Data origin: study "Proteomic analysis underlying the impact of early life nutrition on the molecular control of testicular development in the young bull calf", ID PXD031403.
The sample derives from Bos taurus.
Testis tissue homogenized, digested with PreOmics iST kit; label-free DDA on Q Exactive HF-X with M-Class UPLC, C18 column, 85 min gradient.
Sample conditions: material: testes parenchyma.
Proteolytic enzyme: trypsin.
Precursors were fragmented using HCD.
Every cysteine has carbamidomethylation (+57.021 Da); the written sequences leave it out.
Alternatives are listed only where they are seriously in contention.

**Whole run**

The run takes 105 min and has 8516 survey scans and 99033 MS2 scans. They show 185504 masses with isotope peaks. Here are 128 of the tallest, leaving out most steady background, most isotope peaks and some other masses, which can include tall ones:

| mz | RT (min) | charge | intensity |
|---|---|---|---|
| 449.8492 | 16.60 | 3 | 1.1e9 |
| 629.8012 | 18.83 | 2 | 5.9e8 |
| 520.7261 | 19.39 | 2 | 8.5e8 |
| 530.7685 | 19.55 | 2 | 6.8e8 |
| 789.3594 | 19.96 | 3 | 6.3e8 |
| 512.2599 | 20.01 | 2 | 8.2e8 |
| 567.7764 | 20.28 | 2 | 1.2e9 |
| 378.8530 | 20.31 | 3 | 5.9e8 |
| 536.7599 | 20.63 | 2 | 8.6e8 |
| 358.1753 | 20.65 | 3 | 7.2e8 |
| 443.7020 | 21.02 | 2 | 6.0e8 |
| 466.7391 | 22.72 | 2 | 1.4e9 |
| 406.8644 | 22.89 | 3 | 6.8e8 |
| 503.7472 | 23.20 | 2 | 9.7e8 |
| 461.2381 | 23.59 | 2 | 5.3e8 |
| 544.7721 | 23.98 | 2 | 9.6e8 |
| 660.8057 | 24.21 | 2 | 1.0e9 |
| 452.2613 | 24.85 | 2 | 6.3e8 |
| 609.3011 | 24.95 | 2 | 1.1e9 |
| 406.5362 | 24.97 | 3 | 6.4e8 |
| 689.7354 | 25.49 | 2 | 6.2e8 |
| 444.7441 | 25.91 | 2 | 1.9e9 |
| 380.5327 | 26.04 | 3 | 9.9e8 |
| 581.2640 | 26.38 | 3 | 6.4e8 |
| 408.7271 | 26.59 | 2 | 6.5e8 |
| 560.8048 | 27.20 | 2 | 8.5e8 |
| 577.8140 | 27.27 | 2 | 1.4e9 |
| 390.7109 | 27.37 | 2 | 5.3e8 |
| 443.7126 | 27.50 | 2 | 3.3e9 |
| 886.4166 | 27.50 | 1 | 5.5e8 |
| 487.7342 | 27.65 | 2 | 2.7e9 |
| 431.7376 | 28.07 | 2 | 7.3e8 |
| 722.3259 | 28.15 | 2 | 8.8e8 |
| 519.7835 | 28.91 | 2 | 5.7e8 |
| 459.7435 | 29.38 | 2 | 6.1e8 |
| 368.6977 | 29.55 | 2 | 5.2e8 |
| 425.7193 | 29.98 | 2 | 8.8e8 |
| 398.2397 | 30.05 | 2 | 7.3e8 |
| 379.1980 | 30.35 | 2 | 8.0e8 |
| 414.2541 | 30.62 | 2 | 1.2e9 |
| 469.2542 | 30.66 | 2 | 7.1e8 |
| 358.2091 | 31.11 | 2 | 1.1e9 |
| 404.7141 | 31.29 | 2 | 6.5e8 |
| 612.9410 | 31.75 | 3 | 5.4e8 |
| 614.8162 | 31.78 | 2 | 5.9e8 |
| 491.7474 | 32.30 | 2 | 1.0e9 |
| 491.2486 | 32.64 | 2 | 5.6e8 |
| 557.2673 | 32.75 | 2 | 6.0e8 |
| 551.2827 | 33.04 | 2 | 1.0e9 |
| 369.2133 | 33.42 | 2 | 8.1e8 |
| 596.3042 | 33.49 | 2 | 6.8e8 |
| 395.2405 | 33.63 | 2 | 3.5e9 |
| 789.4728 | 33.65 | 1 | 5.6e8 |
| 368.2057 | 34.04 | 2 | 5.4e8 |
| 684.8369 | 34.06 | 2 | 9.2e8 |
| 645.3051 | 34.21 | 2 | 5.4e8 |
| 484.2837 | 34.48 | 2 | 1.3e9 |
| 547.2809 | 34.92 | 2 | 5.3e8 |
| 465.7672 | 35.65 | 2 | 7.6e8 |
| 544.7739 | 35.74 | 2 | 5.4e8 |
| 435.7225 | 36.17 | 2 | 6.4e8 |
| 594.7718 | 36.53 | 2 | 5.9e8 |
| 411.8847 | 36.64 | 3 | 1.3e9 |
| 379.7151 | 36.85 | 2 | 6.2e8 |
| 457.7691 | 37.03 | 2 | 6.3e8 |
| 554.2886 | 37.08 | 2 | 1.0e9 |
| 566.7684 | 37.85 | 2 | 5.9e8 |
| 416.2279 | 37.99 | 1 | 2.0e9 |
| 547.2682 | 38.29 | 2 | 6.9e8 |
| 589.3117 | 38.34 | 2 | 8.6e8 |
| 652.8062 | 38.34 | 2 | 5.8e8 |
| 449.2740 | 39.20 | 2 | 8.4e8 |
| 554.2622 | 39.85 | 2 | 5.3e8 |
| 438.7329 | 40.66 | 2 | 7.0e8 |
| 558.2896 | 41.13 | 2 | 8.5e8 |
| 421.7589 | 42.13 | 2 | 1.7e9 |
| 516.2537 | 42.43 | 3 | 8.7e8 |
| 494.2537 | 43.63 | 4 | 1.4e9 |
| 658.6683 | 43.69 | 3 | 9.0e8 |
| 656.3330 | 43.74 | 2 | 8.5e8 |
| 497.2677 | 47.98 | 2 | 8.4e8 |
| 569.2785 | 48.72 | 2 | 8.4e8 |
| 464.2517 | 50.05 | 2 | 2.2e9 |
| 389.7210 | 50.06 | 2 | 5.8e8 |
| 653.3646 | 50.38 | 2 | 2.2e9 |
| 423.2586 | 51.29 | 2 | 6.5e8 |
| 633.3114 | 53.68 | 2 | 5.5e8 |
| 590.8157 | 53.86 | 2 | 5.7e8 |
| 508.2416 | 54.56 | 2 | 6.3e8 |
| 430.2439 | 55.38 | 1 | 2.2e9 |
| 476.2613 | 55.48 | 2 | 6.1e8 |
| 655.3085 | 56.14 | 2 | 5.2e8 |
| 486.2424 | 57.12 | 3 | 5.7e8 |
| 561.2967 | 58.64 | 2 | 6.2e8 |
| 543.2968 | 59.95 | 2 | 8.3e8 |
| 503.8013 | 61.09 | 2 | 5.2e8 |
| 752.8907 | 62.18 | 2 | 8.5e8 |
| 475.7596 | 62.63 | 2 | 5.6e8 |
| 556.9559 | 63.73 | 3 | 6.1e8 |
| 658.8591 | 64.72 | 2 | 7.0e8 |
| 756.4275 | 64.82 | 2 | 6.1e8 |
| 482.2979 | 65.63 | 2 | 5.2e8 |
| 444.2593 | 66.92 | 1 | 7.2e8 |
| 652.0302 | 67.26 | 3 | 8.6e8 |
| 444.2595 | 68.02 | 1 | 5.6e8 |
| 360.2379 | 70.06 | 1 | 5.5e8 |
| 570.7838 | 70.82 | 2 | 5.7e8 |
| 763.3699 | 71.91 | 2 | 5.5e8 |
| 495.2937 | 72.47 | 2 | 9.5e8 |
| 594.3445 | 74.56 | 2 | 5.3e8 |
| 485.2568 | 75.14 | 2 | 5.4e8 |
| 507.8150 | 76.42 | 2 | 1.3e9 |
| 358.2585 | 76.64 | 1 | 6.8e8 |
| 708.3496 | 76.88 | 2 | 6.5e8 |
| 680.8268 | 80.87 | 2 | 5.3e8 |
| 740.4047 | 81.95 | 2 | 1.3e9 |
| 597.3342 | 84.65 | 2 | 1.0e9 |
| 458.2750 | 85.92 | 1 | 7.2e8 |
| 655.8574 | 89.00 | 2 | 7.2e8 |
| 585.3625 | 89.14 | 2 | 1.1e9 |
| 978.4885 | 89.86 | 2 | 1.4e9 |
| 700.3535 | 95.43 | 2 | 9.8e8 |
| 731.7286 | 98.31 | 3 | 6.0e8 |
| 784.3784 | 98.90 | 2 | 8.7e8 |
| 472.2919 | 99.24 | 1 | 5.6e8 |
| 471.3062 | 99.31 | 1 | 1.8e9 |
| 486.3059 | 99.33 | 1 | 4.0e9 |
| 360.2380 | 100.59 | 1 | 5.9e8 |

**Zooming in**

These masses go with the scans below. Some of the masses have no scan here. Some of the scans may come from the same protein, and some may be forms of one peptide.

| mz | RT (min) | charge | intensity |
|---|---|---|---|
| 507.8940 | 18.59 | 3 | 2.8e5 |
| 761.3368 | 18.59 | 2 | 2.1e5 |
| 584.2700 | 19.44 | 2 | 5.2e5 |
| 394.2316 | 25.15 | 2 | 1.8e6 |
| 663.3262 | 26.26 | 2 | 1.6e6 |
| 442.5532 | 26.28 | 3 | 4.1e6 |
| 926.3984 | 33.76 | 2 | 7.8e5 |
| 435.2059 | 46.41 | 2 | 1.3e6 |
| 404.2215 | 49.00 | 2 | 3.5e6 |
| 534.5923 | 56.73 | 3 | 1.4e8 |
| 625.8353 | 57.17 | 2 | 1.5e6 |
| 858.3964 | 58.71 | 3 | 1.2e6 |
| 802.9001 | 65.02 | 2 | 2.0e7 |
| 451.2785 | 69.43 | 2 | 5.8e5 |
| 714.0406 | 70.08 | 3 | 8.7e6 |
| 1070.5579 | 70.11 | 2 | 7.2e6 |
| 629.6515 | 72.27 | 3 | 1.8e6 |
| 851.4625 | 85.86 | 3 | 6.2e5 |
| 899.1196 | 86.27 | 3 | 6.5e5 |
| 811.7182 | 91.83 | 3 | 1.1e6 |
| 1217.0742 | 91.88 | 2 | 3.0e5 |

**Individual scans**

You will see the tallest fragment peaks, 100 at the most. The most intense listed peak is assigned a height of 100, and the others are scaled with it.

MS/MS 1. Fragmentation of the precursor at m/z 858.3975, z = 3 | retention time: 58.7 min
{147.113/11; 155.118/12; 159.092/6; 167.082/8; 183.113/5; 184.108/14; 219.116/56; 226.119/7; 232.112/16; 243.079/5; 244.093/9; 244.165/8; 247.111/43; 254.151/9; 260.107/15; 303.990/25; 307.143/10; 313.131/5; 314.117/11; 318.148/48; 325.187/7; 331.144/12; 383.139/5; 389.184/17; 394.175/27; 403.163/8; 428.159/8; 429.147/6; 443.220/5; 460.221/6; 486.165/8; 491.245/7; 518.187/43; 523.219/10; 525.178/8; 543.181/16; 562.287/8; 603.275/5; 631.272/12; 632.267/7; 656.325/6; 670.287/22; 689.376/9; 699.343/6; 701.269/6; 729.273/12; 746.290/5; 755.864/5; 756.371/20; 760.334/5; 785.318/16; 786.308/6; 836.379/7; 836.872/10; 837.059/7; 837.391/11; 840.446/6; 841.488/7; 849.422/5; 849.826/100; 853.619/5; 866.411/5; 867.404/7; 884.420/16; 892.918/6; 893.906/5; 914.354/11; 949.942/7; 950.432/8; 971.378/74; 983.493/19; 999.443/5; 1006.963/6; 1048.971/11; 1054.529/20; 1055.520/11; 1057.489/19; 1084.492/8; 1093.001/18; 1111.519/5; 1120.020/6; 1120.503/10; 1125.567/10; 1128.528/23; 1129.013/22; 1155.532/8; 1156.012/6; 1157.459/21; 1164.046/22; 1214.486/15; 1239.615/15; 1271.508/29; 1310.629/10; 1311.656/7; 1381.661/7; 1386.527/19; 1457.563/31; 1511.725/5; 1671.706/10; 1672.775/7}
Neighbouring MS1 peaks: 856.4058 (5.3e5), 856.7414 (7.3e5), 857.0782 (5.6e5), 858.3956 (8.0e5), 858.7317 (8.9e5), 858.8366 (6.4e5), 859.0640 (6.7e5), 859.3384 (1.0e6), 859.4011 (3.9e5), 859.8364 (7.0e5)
Proposed peptide: M(+15.99)VAAATNN(+0.98)LCEAANAAVQGHASQEK
Confidence in the match: about even
Alternatives: M(+15.99)VAAATN(+0.98)NLCEAANAAVQGHASQEK, less likely; M(+15.99)VAAATNNLCEAAN(+0.98)AAVQGHASQEK, less likely
These differ only in where the modification sits.
Labelled peaks, taking the likeliest candidate: y1 = 147.113, y4 = 491.245, y5 = 562.287, y6 = 699.343, y7 = 756.371, y8 = 884.420, y9 = 983.493, y10 = 1054.529, y11 = 1125.567, y12 = 1239.615, y13 = 1310.629, y14 = 1381.661, y15 2+ = 755.864, y18 2+ = 949.942, y19 2+ = 1006.963, y20 2+ = 1057.489, y21 2+ = 1093.001, y22 2+ = 1128.528, y23 2+ = 1164.046, b2 = 247.111, b3 = 318.148, b4 = 389.184, b5 = 460.221, y8-H2O = 866.411, y8-NH3 = 867.404, y20-NH3 2+ = 1048.971, y21-NH3 2+ = 1084.492, y22-NH3 2+ = 1120.020, y23-NH3 2+ = 1155.532, b2-CH4SO = 183.113, b3-CH4SO = 254.151, b4-CH4SO = 325.187, a2 = 219.116, precursor-CH4SO 3+ = 837.059, int. LCE = 403.163, precursor-CH4SO 3+ 13C = 837.391

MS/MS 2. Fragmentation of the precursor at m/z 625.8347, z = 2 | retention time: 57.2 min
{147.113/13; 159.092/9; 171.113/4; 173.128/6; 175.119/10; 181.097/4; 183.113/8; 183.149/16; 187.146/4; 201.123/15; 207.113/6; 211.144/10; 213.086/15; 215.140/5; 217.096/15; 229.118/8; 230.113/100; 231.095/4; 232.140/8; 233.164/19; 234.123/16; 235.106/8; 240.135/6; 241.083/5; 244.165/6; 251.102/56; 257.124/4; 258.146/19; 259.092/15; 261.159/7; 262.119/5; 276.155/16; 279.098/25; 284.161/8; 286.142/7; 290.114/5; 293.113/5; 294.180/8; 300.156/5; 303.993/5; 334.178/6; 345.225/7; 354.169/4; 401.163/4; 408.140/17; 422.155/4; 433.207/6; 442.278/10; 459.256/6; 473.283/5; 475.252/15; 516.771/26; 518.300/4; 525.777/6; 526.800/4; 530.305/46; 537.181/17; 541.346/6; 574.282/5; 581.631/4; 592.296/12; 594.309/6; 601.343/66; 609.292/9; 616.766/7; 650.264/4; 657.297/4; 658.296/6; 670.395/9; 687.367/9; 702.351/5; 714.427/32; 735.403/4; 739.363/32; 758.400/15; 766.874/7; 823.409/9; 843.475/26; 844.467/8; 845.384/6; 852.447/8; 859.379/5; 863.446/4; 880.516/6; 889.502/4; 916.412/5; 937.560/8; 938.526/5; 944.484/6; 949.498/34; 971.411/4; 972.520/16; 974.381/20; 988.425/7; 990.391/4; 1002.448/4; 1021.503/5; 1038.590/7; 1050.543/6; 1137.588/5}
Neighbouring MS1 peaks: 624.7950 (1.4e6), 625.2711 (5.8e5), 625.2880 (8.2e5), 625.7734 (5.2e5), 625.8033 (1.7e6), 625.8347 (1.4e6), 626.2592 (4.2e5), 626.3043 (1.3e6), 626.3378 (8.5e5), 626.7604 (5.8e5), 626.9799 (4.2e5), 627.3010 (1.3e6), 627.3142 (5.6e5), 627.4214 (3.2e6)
Proposed peptide: ISTPIFSTQEK
Confidence in the match: almost certain
Labelled peaks: y1 = 147.113, y2 = 276.155, y5 = 592.296, y6 = 739.363, y7 = 852.447, y8 = 949.498, y8 2+ = 475.252, y9 = 1050.543, y9 2+ = 525.777, y10 = 1137.588, b2 = 201.123, y2-H2O = 258.146, y5-H2O = 574.282, y9-H2O 2+ = 516.771, b2-H2O = 183.113, b3-H2O = 284.161, a2 = 173.128, int. STP = 286.142
Probably mixed in: DYEEIAGQLGR, charge 2, m/z 625.80; its peaks: y1 = 175.119, y2 = 232.140, b2 = 279.098, y3 = 345.225, b3 = 408.140, y4 = 473.283, y5 = 530.305, b4 = 537.181, y6 = 601.343, b5 = 650.264, y7 = 714.427

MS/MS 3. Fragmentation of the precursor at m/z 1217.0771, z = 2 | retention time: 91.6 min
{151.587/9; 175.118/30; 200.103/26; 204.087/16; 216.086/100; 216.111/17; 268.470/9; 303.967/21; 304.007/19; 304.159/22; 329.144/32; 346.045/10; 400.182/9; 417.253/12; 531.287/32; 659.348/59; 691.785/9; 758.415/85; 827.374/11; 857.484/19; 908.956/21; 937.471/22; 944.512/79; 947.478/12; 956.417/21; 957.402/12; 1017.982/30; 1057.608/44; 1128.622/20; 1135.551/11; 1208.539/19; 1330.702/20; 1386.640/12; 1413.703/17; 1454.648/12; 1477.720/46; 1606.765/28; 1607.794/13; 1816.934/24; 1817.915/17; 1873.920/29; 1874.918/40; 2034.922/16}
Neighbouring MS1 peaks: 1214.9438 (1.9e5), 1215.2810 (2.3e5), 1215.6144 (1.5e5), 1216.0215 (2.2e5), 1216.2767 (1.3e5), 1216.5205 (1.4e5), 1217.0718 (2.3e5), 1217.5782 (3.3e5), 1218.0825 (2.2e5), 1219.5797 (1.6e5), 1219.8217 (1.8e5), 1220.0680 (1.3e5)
Proposed peptide: AQEACGPLEM(+15.99)DSALSVVQNLER
Confidence in the match: almost certain
Labelled peaks: y1 = 175.118, y2 = 304.159, y3 = 417.253, y4 = 531.287, y5 = 659.348, y6 = 758.415, y7 = 857.484, y8 = 944.512, y9 = 1057.608, y10 = 1128.622, y12 = 1330.702, y13 = 1477.720, y14 = 1606.765, y16 = 1816.934, y16 2+ = 908.956, y17 = 1873.920, y17 2+ = 937.471, b2 = 200.103, b3 = 329.144, b4 = 400.182, b8 = 827.374, b9 = 956.417, precursor-NH3 2+ = 1208.539, y17 13C = 1874.918

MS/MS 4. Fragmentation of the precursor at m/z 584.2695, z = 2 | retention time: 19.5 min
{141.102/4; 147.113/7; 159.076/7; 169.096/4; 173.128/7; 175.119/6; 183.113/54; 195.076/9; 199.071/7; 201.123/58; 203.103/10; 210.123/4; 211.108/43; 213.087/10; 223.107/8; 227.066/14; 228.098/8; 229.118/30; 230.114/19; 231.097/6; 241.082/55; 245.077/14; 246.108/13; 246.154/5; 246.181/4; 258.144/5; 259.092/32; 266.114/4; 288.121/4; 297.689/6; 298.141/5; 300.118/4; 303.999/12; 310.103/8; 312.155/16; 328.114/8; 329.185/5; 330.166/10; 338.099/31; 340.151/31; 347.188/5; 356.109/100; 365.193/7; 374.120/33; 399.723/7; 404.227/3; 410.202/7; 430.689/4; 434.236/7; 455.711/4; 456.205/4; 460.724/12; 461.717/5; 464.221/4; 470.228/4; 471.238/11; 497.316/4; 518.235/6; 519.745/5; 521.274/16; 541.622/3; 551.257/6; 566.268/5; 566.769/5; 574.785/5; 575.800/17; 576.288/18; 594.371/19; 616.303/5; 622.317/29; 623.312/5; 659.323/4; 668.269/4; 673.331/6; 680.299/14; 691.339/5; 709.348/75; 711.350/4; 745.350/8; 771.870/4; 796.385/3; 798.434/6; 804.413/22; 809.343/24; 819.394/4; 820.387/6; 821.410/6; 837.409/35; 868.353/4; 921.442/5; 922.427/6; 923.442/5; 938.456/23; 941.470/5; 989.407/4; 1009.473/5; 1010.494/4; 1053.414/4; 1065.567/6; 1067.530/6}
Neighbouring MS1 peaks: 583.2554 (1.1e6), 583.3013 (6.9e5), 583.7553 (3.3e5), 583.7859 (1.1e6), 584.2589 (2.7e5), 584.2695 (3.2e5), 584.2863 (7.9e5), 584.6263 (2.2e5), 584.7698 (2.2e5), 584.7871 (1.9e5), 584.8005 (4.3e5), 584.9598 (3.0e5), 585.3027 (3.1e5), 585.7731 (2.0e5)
Proposed peptide: TGSLEEM(+15.99)TQR
Confidence in the match: highly likely
Labelled peaks: y1 = 175.119, y3 = 404.227, y4 = 551.257, y5 = 680.299, y6 = 809.343, y7 = 922.427, y7 2+ = 461.717, y8 = 1009.473, b2 = 159.076, b3 = 246.108, y5-CH4SO = 616.303, y6-CH4SO = 745.350, b3-H2O = 228.098, b5-H2O = 470.228
Probably mixed in: DLTQSTSSTAR, charge 2, m/z 583.79; its peaks: b2 = 229.118, y2 = 246.154, b3 = 330.166, y4 = 434.236, y6 = 622.317, y7 = 709.348, y8 = 837.409, y9 = 938.456

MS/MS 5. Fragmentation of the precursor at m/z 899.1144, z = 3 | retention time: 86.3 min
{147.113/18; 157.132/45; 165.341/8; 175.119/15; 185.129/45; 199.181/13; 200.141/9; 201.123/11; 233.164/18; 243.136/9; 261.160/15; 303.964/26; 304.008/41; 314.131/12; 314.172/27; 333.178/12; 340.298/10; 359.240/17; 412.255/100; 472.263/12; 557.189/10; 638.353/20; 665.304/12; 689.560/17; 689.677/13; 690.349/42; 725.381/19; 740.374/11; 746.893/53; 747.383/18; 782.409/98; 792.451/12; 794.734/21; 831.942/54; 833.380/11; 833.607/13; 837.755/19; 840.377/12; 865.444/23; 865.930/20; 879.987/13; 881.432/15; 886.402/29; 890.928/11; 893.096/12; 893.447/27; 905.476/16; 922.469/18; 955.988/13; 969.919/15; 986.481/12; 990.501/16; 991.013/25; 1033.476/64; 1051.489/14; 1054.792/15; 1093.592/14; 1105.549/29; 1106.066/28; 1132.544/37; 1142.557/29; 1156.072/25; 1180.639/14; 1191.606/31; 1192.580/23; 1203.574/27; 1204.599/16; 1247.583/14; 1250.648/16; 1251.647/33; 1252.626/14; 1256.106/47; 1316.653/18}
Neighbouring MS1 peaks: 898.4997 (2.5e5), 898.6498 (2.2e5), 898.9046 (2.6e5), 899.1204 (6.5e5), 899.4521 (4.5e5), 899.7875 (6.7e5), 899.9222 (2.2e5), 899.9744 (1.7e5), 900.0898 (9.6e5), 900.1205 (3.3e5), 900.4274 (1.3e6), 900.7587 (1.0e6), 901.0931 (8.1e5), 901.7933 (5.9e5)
Proposed peptide: no peptide assigned

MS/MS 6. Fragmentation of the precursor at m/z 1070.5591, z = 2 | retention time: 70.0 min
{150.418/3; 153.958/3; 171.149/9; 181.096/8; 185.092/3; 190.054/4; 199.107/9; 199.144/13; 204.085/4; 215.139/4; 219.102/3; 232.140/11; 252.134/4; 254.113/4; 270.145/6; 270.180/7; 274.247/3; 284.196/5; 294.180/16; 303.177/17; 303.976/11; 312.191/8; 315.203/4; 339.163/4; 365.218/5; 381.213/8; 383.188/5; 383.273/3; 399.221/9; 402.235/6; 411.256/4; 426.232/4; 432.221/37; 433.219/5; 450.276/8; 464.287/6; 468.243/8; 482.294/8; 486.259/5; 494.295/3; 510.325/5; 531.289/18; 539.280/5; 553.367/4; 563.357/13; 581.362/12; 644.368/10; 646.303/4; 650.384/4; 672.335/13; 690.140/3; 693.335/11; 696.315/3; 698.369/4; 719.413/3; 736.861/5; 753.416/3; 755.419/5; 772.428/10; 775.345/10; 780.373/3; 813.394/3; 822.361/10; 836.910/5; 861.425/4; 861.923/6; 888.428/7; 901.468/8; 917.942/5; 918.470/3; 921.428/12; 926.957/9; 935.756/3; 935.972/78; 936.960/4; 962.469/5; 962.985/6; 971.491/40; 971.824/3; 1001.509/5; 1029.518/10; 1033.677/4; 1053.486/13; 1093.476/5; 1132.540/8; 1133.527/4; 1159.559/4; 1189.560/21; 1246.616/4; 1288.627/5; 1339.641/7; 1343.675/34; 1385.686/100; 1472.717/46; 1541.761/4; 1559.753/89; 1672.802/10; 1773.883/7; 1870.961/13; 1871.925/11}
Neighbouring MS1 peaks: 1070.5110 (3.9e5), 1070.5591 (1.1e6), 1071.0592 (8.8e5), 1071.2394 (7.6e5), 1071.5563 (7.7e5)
Proposed peptide: VVAPTISSPVCQEQLVEAGR
Confidence in the match: almost certain
Labelled peaks: y2 = 232.140, y3 = 303.177, y4 = 432.221, y5 = 531.289, y6 = 644.368, y7 = 772.428, y8 = 901.468, y9 = 1029.518, y10 = 1189.560, y11 = 1288.627, y12 = 1385.686, y12 2+ = 693.335, y13 = 1472.717, y13 2+ = 736.861, y14 = 1559.753, y14 2+ = 780.373, y15 = 1672.802, y15 2+ = 836.910, y16 = 1773.883, y17 = 1870.961, y17 2+ = 935.972, y18 2+ = 971.491, b2 = 199.144, b3 = 270.180, b6 = 581.362, b8 = 755.419, y14-H2O = 1541.761, y17-H2O 2+ = 926.957, y18-H2O 2+ = 962.469, y18-NH3 2+ = 962.985, b5-H2O = 450.276, b6-H2O = 563.357, b7-H2O = 650.384, a2 = 171.149, a6 = 553.367, int. PT-H2O = 181.096, int. SP = 185.092, int. PT = 199.107, int. TI = 215.139, int. APT-H2O = 252.134, int. APT = 270.145, int. PTI-H2O = 294.180, int. PTI = 312.191, int. PTIS = 399.221

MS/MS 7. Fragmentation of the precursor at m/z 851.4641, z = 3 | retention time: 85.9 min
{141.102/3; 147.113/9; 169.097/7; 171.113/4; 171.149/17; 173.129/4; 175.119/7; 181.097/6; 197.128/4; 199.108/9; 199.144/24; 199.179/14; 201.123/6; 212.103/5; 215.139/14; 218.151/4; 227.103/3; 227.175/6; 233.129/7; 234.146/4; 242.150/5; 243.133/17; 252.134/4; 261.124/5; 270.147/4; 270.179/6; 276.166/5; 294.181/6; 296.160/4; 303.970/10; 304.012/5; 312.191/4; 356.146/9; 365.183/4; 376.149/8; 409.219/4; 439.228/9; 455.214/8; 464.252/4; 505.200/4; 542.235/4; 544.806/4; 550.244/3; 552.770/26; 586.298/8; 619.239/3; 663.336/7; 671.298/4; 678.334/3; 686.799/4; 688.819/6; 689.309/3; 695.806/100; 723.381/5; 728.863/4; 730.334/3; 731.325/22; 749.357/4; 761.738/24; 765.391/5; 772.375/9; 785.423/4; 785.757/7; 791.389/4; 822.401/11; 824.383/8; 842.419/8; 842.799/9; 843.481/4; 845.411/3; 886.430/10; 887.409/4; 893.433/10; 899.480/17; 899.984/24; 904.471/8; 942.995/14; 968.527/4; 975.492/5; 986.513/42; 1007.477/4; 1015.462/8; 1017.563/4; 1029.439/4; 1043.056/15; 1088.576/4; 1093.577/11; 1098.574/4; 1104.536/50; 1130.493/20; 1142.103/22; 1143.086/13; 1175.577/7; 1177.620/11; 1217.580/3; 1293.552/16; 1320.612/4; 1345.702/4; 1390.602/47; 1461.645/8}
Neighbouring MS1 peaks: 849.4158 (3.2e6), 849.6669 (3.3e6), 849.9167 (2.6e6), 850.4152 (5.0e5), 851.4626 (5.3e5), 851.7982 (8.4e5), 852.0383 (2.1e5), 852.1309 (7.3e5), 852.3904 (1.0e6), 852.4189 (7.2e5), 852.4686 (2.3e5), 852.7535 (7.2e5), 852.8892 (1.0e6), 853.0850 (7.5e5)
Proposed peptide: VVAPTISSPVCQEQ(+0.98)LVEAGRLVAK
Confidence in the match: about even
Alternatives: VVAPTISSPVCQ(+0.98)EQLVEAGRLVAK, less likely
These differ only in where the modification sits.
Labelled peaks, taking the likeliest candidate: y1 = 147.113, y2 = 218.151, y16 2+ = 899.480, y17 2+ = 942.995, y18 2+ = 986.513, y19 2+ = 1043.056, y20 2+ = 1093.577, y21 2+ = 1142.103, y21 3+ = 761.738, y22 2+ = 1177.620, y22 3+ = 785.423, b2 = 199.144, b3 = 270.179, y2-NH3 = 201.123, a2 = 171.149, int. APT-H2O = 252.134, int. APT = 270.147, int. PTI-H2O = 294.181, int. PTI = 312.191, y22 3+ 13C = 785.757, y16 2+ 13C = 899.984

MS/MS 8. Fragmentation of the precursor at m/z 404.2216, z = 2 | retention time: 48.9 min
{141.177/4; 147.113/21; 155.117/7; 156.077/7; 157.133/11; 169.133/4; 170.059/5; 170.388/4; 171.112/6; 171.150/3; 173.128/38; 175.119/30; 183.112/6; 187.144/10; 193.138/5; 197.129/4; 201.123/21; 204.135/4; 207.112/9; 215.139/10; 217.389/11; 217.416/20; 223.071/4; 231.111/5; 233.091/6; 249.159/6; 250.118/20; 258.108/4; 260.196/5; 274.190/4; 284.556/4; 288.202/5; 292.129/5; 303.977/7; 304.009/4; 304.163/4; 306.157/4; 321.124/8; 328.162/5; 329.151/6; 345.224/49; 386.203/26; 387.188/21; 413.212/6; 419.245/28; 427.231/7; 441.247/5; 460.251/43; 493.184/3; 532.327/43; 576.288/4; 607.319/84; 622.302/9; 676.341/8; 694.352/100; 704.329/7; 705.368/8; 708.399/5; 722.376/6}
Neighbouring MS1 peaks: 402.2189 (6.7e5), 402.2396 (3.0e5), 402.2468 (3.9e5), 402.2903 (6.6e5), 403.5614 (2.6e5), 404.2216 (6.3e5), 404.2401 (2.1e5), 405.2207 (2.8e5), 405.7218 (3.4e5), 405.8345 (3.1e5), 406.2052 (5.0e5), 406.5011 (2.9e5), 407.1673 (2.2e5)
Proposed peptide: LSFDAVR
Confidence in the match: almost certain
Labelled peaks: y1 = 175.119, y2 = 274.190, y3 = 345.224, y4 = 460.251, y5 = 607.319, y5 2+ = 304.163, y6 = 694.352, b2 = 201.123, y6-H2O = 676.341, b2-H2O = 183.112, a2 = 173.128, int. AV = 171.112

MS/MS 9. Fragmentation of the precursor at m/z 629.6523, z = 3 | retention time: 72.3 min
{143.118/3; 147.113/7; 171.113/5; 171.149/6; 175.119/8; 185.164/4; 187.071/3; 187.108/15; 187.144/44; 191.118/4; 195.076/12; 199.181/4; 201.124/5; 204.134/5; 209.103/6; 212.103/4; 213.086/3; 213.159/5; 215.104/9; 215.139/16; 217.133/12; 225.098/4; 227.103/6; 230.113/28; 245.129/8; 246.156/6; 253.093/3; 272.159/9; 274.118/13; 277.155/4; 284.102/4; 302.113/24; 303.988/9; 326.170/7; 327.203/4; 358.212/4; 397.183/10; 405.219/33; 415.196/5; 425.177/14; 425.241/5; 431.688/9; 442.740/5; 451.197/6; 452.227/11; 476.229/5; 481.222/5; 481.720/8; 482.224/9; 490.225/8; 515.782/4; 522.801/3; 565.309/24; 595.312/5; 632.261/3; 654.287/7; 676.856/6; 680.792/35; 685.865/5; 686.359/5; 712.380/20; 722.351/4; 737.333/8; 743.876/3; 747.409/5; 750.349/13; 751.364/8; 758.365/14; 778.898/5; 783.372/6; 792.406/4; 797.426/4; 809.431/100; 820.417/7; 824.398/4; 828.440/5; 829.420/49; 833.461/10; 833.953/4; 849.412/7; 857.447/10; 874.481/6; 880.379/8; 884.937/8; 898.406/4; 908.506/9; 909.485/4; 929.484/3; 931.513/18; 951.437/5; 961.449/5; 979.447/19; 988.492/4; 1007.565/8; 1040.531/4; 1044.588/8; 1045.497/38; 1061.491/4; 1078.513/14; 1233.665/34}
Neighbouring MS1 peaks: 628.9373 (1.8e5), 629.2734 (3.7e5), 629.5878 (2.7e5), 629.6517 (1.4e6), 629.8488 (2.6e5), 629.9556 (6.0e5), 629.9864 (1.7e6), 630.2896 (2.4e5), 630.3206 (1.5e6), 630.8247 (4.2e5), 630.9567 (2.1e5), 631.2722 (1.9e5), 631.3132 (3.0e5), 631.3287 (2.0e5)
Proposed peptide: TQTADHPEVVPFLYNR
Confidence in the match: almost certain
Labelled peaks: y1 = 175.119, y3 = 452.227, y4 = 565.309, y5 = 712.380, y6 = 809.431, y6 2+ = 405.219, y7 = 908.506, y8 = 1007.565, y10 = 1233.665, y11 2+ = 685.865, y13 2+ = 778.898, y14 2+ = 829.420, b2 = 230.113, b6 = 654.287, b8 = 880.379, b9 = 979.447, b9 2+ = 490.225, b10 = 1078.513, y6-NH3 = 792.406, y11-H2O 2+ = 676.856, y14-H2O 2+ = 820.417, y15-NH3 2+ = 884.937, b2-H2O = 212.103, b2-NH3 = 213.086, b8-H2O 2+ = 431.688, b9-H2O 2+ = 481.222, b9-NH3 2+ = 481.720, b10-NH3 = 1061.491, int. AD = 187.071, int. PF-CO = 217.133, int. DH-CO = 225.098, int. PE = 227.103, int. PF = 245.129, int. DH = 253.093, int. LY = 277.155, int. PEV = 326.170, int. PFL = 358.212, int. TADH = 425.177, int. PEVV = 425.241, b9-NH3 2+ 13C = 482.224

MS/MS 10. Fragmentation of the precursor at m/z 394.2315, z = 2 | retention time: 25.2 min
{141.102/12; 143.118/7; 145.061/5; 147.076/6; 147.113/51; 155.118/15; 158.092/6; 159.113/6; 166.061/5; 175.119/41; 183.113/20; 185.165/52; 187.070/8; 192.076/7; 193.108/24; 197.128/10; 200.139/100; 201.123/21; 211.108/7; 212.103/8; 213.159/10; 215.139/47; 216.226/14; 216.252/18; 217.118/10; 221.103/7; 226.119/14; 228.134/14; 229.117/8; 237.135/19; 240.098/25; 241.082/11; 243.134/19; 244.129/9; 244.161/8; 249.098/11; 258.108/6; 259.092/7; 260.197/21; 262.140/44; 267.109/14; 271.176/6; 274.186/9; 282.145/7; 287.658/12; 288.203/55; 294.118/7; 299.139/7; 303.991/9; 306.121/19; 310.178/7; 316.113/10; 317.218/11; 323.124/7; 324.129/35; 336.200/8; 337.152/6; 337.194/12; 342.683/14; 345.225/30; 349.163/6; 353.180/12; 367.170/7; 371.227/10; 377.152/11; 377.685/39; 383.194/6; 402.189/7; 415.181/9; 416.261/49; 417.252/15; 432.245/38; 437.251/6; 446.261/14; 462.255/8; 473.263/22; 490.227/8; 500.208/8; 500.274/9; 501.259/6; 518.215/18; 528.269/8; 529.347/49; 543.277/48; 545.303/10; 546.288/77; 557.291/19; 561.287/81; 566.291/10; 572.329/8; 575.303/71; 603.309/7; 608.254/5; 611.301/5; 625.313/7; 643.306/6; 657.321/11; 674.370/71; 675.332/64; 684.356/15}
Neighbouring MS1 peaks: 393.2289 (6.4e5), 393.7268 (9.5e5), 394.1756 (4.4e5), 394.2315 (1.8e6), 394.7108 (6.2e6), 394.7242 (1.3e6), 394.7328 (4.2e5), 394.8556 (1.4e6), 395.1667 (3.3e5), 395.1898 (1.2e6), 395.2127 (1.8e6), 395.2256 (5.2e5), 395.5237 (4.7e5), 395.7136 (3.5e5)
Proposed peptide: IVEEGIK
Confidence in the match: almost certain
Labelled peaks: y1 = 147.113, y2 = 260.197, y3 = 317.218, y4 = 446.261, y5 = 575.303, y6 = 674.370, b2 = 213.159, b5 = 528.269, y5-H2O = 557.291, a2 = 185.165, a5 = 500.274

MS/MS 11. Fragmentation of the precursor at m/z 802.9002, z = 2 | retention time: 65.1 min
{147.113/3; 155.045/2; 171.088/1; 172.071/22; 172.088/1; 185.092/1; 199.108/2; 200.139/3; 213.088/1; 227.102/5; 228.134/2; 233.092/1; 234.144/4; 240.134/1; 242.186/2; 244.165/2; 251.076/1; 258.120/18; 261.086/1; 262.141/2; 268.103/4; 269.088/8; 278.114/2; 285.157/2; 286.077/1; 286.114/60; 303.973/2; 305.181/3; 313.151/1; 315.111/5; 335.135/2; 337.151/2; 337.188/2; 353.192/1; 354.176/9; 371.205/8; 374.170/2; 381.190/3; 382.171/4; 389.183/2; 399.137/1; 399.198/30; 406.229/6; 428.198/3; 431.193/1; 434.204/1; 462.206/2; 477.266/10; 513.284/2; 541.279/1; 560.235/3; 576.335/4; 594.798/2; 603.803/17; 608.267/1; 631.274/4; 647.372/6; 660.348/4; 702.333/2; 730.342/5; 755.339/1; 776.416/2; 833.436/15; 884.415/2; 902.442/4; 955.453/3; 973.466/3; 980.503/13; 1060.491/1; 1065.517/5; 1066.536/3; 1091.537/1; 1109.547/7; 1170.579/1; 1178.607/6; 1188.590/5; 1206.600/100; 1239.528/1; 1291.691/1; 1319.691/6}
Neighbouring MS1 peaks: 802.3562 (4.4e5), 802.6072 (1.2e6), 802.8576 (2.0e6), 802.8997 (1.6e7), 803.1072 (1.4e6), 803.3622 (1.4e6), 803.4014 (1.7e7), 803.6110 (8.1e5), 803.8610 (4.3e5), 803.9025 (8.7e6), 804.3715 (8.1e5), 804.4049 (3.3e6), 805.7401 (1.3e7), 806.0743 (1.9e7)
Proposed peptide: NGNLPEFGEAVATASK
Confidence in the match: almost certain
Labelled peaks: y1 = 147.113, y2 = 234.144, y3 = 305.181, y4 = 406.229, y5 = 477.266, y6 = 576.335, y7 = 647.372, y8 = 776.416, y9 = 833.436, y10 = 980.503, y11 = 1109.547, y12 = 1206.600, y12 2+ = 603.803, y13 = 1319.691, y13 2+ = 660.348, b2 = 172.071, b3 = 286.114, b4 = 399.198, y11-H2O = 1091.537, y12-H2O = 1188.590, y12-H2O 2+ = 594.798, b2-NH3 = 155.045, b3-H2O = 268.103, b3-NH3 = 269.088, b4-H2O = 381.190, b4-NH3 = 382.171, b6-NH3 = 608.267, b7-NH3 = 755.339, a3 = 258.120, a4 = 371.205, int. PE-CO = 199.108, int. NL-CO = 200.139, int. PE = 227.102, int. NL = 228.134, int. GNL = 285.157, int. PEF = 374.170, int. PEFG = 431.193, int. PEFGE = 560.235, int. PEFGEA = 631.274

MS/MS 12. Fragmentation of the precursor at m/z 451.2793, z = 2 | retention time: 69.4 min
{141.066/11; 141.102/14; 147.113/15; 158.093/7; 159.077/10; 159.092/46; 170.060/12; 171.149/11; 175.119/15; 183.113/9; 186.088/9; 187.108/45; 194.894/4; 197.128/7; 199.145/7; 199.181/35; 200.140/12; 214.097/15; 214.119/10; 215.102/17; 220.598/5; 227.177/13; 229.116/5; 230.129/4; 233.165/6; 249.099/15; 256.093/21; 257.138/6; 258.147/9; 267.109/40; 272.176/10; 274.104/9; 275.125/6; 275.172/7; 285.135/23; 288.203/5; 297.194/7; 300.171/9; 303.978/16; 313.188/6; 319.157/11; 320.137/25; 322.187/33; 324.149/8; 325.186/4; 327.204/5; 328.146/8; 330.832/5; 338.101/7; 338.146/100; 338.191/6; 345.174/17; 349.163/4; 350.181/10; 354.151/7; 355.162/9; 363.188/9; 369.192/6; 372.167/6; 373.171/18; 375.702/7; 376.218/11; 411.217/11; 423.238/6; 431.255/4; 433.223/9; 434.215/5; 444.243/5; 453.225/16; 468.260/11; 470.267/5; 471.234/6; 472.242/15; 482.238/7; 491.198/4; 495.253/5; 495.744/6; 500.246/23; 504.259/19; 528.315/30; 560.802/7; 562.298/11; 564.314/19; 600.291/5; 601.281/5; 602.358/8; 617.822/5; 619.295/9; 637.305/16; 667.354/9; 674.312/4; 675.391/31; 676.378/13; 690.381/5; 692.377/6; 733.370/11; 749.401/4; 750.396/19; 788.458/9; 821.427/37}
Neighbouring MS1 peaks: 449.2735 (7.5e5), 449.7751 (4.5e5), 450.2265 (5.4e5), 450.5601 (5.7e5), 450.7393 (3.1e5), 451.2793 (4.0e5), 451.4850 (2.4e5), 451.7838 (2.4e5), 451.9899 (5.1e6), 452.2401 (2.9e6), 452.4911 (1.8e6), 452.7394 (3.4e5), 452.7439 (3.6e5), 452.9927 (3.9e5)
Proposed peptide: LLLWTQK
Confidence in the match: almost certain
Labelled peaks: y1 = 147.113, y2 = 275.172, y3 = 376.218, y4 = 562.298, y5 = 675.391, y5 2+ = 338.191, y6 = 788.458, b2 = 227.177, y2-NH3 = 258.147, a2 = 199.181, imm W = 159.092
Probably mixed in: GTDVVVNLWALHHSEK, charge 4, m/z 451.99; its peaks: b2 = 159.077, b3 = 274.104, y3 = 363.188, b4 = 373.171, b5 = 472.242, y4 = 500.246, y5 = 637.305, y6 = 750.396, y7 = 821.427

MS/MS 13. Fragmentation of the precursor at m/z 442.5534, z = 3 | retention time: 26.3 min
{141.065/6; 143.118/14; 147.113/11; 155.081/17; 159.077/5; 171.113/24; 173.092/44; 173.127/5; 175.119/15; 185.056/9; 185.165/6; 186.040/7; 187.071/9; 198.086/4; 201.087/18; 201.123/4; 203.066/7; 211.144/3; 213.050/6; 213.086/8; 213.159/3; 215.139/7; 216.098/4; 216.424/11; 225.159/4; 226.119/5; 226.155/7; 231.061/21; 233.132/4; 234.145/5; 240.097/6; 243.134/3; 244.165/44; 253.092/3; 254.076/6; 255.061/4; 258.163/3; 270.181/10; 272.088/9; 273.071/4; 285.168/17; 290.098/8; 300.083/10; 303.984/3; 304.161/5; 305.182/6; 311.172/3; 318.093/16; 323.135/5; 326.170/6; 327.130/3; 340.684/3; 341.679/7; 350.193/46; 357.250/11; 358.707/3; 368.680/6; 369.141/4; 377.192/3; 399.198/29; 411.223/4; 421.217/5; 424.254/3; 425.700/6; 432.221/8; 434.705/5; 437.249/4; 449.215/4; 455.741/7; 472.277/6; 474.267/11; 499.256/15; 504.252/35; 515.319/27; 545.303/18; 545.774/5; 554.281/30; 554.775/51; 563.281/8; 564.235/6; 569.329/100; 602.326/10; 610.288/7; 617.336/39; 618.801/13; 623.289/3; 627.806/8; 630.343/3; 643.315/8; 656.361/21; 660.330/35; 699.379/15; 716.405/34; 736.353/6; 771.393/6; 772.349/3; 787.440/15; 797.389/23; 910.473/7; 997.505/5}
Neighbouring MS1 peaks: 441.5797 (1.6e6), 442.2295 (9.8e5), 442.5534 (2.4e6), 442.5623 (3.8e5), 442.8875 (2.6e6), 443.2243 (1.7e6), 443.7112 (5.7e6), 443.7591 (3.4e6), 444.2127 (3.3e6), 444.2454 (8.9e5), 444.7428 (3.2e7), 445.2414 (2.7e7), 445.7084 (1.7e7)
Proposed peptide: AEQSLHDLQER
Confidence in the match: almost certain
Labelled peaks: y1 = 175.119, y2 = 304.161, y3 = 432.221, y4 = 545.303, y5 = 660.330, y6 = 797.389, y6 2+ = 399.198, y7 = 910.473, y7 2+ = 455.741, y8 = 997.505, y8 2+ = 499.256, y9 2+ = 563.281, y10 2+ = 627.806, b2 = 201.087, y9-H2O 2+ = 554.281, y9-NH3 2+ = 554.775, y10-H2O 2+ = 618.801, a2 = 173.092

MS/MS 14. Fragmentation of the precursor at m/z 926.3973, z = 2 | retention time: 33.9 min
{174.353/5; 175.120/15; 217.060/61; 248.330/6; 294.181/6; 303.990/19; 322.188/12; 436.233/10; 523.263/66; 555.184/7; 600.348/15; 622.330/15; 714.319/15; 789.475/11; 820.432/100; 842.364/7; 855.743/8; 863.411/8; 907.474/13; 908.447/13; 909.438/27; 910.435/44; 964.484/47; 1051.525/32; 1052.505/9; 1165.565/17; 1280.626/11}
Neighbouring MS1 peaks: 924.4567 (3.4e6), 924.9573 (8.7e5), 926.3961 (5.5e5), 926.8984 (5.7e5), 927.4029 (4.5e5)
Proposed peptide: DNGGDNNNSGSPTVSNFR
Confidence in the match: almost certain
Labelled peaks: y1 = 175.120, y2 = 322.188, y3 = 436.233, y4 = 523.263, y5 = 622.330, y7 = 820.432, y8 = 907.474, y9 = 964.484, y10 = 1051.525, y11 = 1165.565, b6-H2O = 555.184

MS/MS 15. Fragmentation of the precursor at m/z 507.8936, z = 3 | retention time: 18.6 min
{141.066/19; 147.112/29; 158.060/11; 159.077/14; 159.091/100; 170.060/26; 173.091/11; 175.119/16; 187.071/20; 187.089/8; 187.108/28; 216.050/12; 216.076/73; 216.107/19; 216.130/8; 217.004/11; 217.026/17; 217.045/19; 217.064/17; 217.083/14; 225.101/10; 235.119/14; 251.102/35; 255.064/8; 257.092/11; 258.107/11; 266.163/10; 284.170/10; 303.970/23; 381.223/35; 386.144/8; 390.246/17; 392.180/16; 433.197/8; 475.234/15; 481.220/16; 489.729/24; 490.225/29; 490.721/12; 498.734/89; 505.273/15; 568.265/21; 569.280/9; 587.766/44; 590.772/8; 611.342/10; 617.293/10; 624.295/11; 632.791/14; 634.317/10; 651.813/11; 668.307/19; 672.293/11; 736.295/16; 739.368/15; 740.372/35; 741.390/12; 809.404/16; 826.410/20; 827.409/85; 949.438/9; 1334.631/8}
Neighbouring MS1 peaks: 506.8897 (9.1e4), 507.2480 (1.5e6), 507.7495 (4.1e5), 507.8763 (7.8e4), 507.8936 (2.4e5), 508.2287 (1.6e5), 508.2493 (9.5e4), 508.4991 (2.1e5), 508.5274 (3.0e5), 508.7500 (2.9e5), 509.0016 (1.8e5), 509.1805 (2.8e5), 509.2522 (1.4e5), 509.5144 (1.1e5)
Proposed peptide: ADAEGESDLEN(+0.98)SRK
Confidence in the match: almost certain
Labelled peaks: y1 = 147.112, y3 = 390.246, y4 = 505.273, y5 = 634.317, y8 2+ = 475.234, y10 2+ = 568.265, y11 2+ = 632.791, y12 2+ = 668.307, b2 = 187.071, b3 = 258.107, y5-NH3 = 617.293, a2 = 159.077

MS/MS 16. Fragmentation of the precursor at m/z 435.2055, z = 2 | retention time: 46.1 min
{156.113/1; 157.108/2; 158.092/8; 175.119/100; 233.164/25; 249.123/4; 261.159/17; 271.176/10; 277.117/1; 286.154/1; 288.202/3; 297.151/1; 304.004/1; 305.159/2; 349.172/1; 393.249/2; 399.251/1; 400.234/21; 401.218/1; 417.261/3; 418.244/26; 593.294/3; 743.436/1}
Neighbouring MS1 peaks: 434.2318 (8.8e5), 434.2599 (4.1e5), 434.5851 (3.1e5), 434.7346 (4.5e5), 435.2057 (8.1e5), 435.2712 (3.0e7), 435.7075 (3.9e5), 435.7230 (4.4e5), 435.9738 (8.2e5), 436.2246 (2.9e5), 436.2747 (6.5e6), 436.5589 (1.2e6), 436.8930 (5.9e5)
Proposed peptide: unassigned

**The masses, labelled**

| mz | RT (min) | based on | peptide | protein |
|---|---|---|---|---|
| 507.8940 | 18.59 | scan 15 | ADAEGESDLEN(+0.98)SRK | TLN1 |
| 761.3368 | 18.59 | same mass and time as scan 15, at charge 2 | ADAEGESDLEN(+0.98)SRK | TLN1 |
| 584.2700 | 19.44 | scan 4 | TGSLEEM(+15.99)TQR | MACF1 |
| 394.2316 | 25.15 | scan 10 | IVEEGIK | MACF1 |
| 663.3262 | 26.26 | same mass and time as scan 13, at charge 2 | AEQSLHDLQER | STIM1 |
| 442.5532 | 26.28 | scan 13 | AEQSLHDLQER | STIM1 |
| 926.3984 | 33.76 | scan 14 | DNGGDNNNSGSPTVSNFR | TSC22D3 |
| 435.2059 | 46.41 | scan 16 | not assigned | - |
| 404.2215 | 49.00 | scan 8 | LSFDAVR | STIM1 |
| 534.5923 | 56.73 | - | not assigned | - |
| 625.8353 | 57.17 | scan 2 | ISTPIFSTQEK | TASOR |
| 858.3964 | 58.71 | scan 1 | M(+15.99)VAAATNN(+0.98)LCEAANAAVQGHASQEK (only a guess) | TLN1, if the peptide is right |
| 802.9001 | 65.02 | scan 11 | NGNLPEFGEAVATASK | TLN1 |
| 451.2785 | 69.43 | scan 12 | LLLWTQK | MACF1 |
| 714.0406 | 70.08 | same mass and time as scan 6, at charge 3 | VVAPTISSPVCQEQLVEAGR | TLN1 |
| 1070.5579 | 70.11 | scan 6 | VVAPTISSPVCQEQLVEAGR | TLN1 |
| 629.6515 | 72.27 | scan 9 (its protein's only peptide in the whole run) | TQTADHPEVVPFLYNR | DAXX (rests on one peptide) |
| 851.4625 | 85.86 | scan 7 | VVAPTISSPVCQEQ(+0.98)LVEAGRLVAK (site uncertain) | TLN1 |
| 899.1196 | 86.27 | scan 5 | not assigned | - |
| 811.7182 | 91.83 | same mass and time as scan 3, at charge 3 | AQEACGPLEM(+15.99)DSALSVVQNLER | TLN1 |
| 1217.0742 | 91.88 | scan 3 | AQEACGPLEM(+15.99)DSALSVVQNLER | TLN1 |

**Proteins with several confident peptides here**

- Scans 3, 6, 7, 11 and 15: 5 peptides of Talin 1 (TLN1, A0AAA9RW41). These scans cover residues 739-762, 859-872, 1058-1079 and 1433-1448 of its 2558 residues. Scan 1 may belong here too.
- Scans 4, 10 and 12: 3 peptides of Microtubule actin crosslinking factor 1 (MACF1, A0AAA9T0L5). These scans cover residues 232-238, 3014-3020 and 5004-5013 of its 7557 residues.
- Scans 8 and 13: 2 peptides of Stromal interaction molecule 1 (STIM1, Q58CP9). These scans cover residues 61-67 and 252-262 of its 683 residues.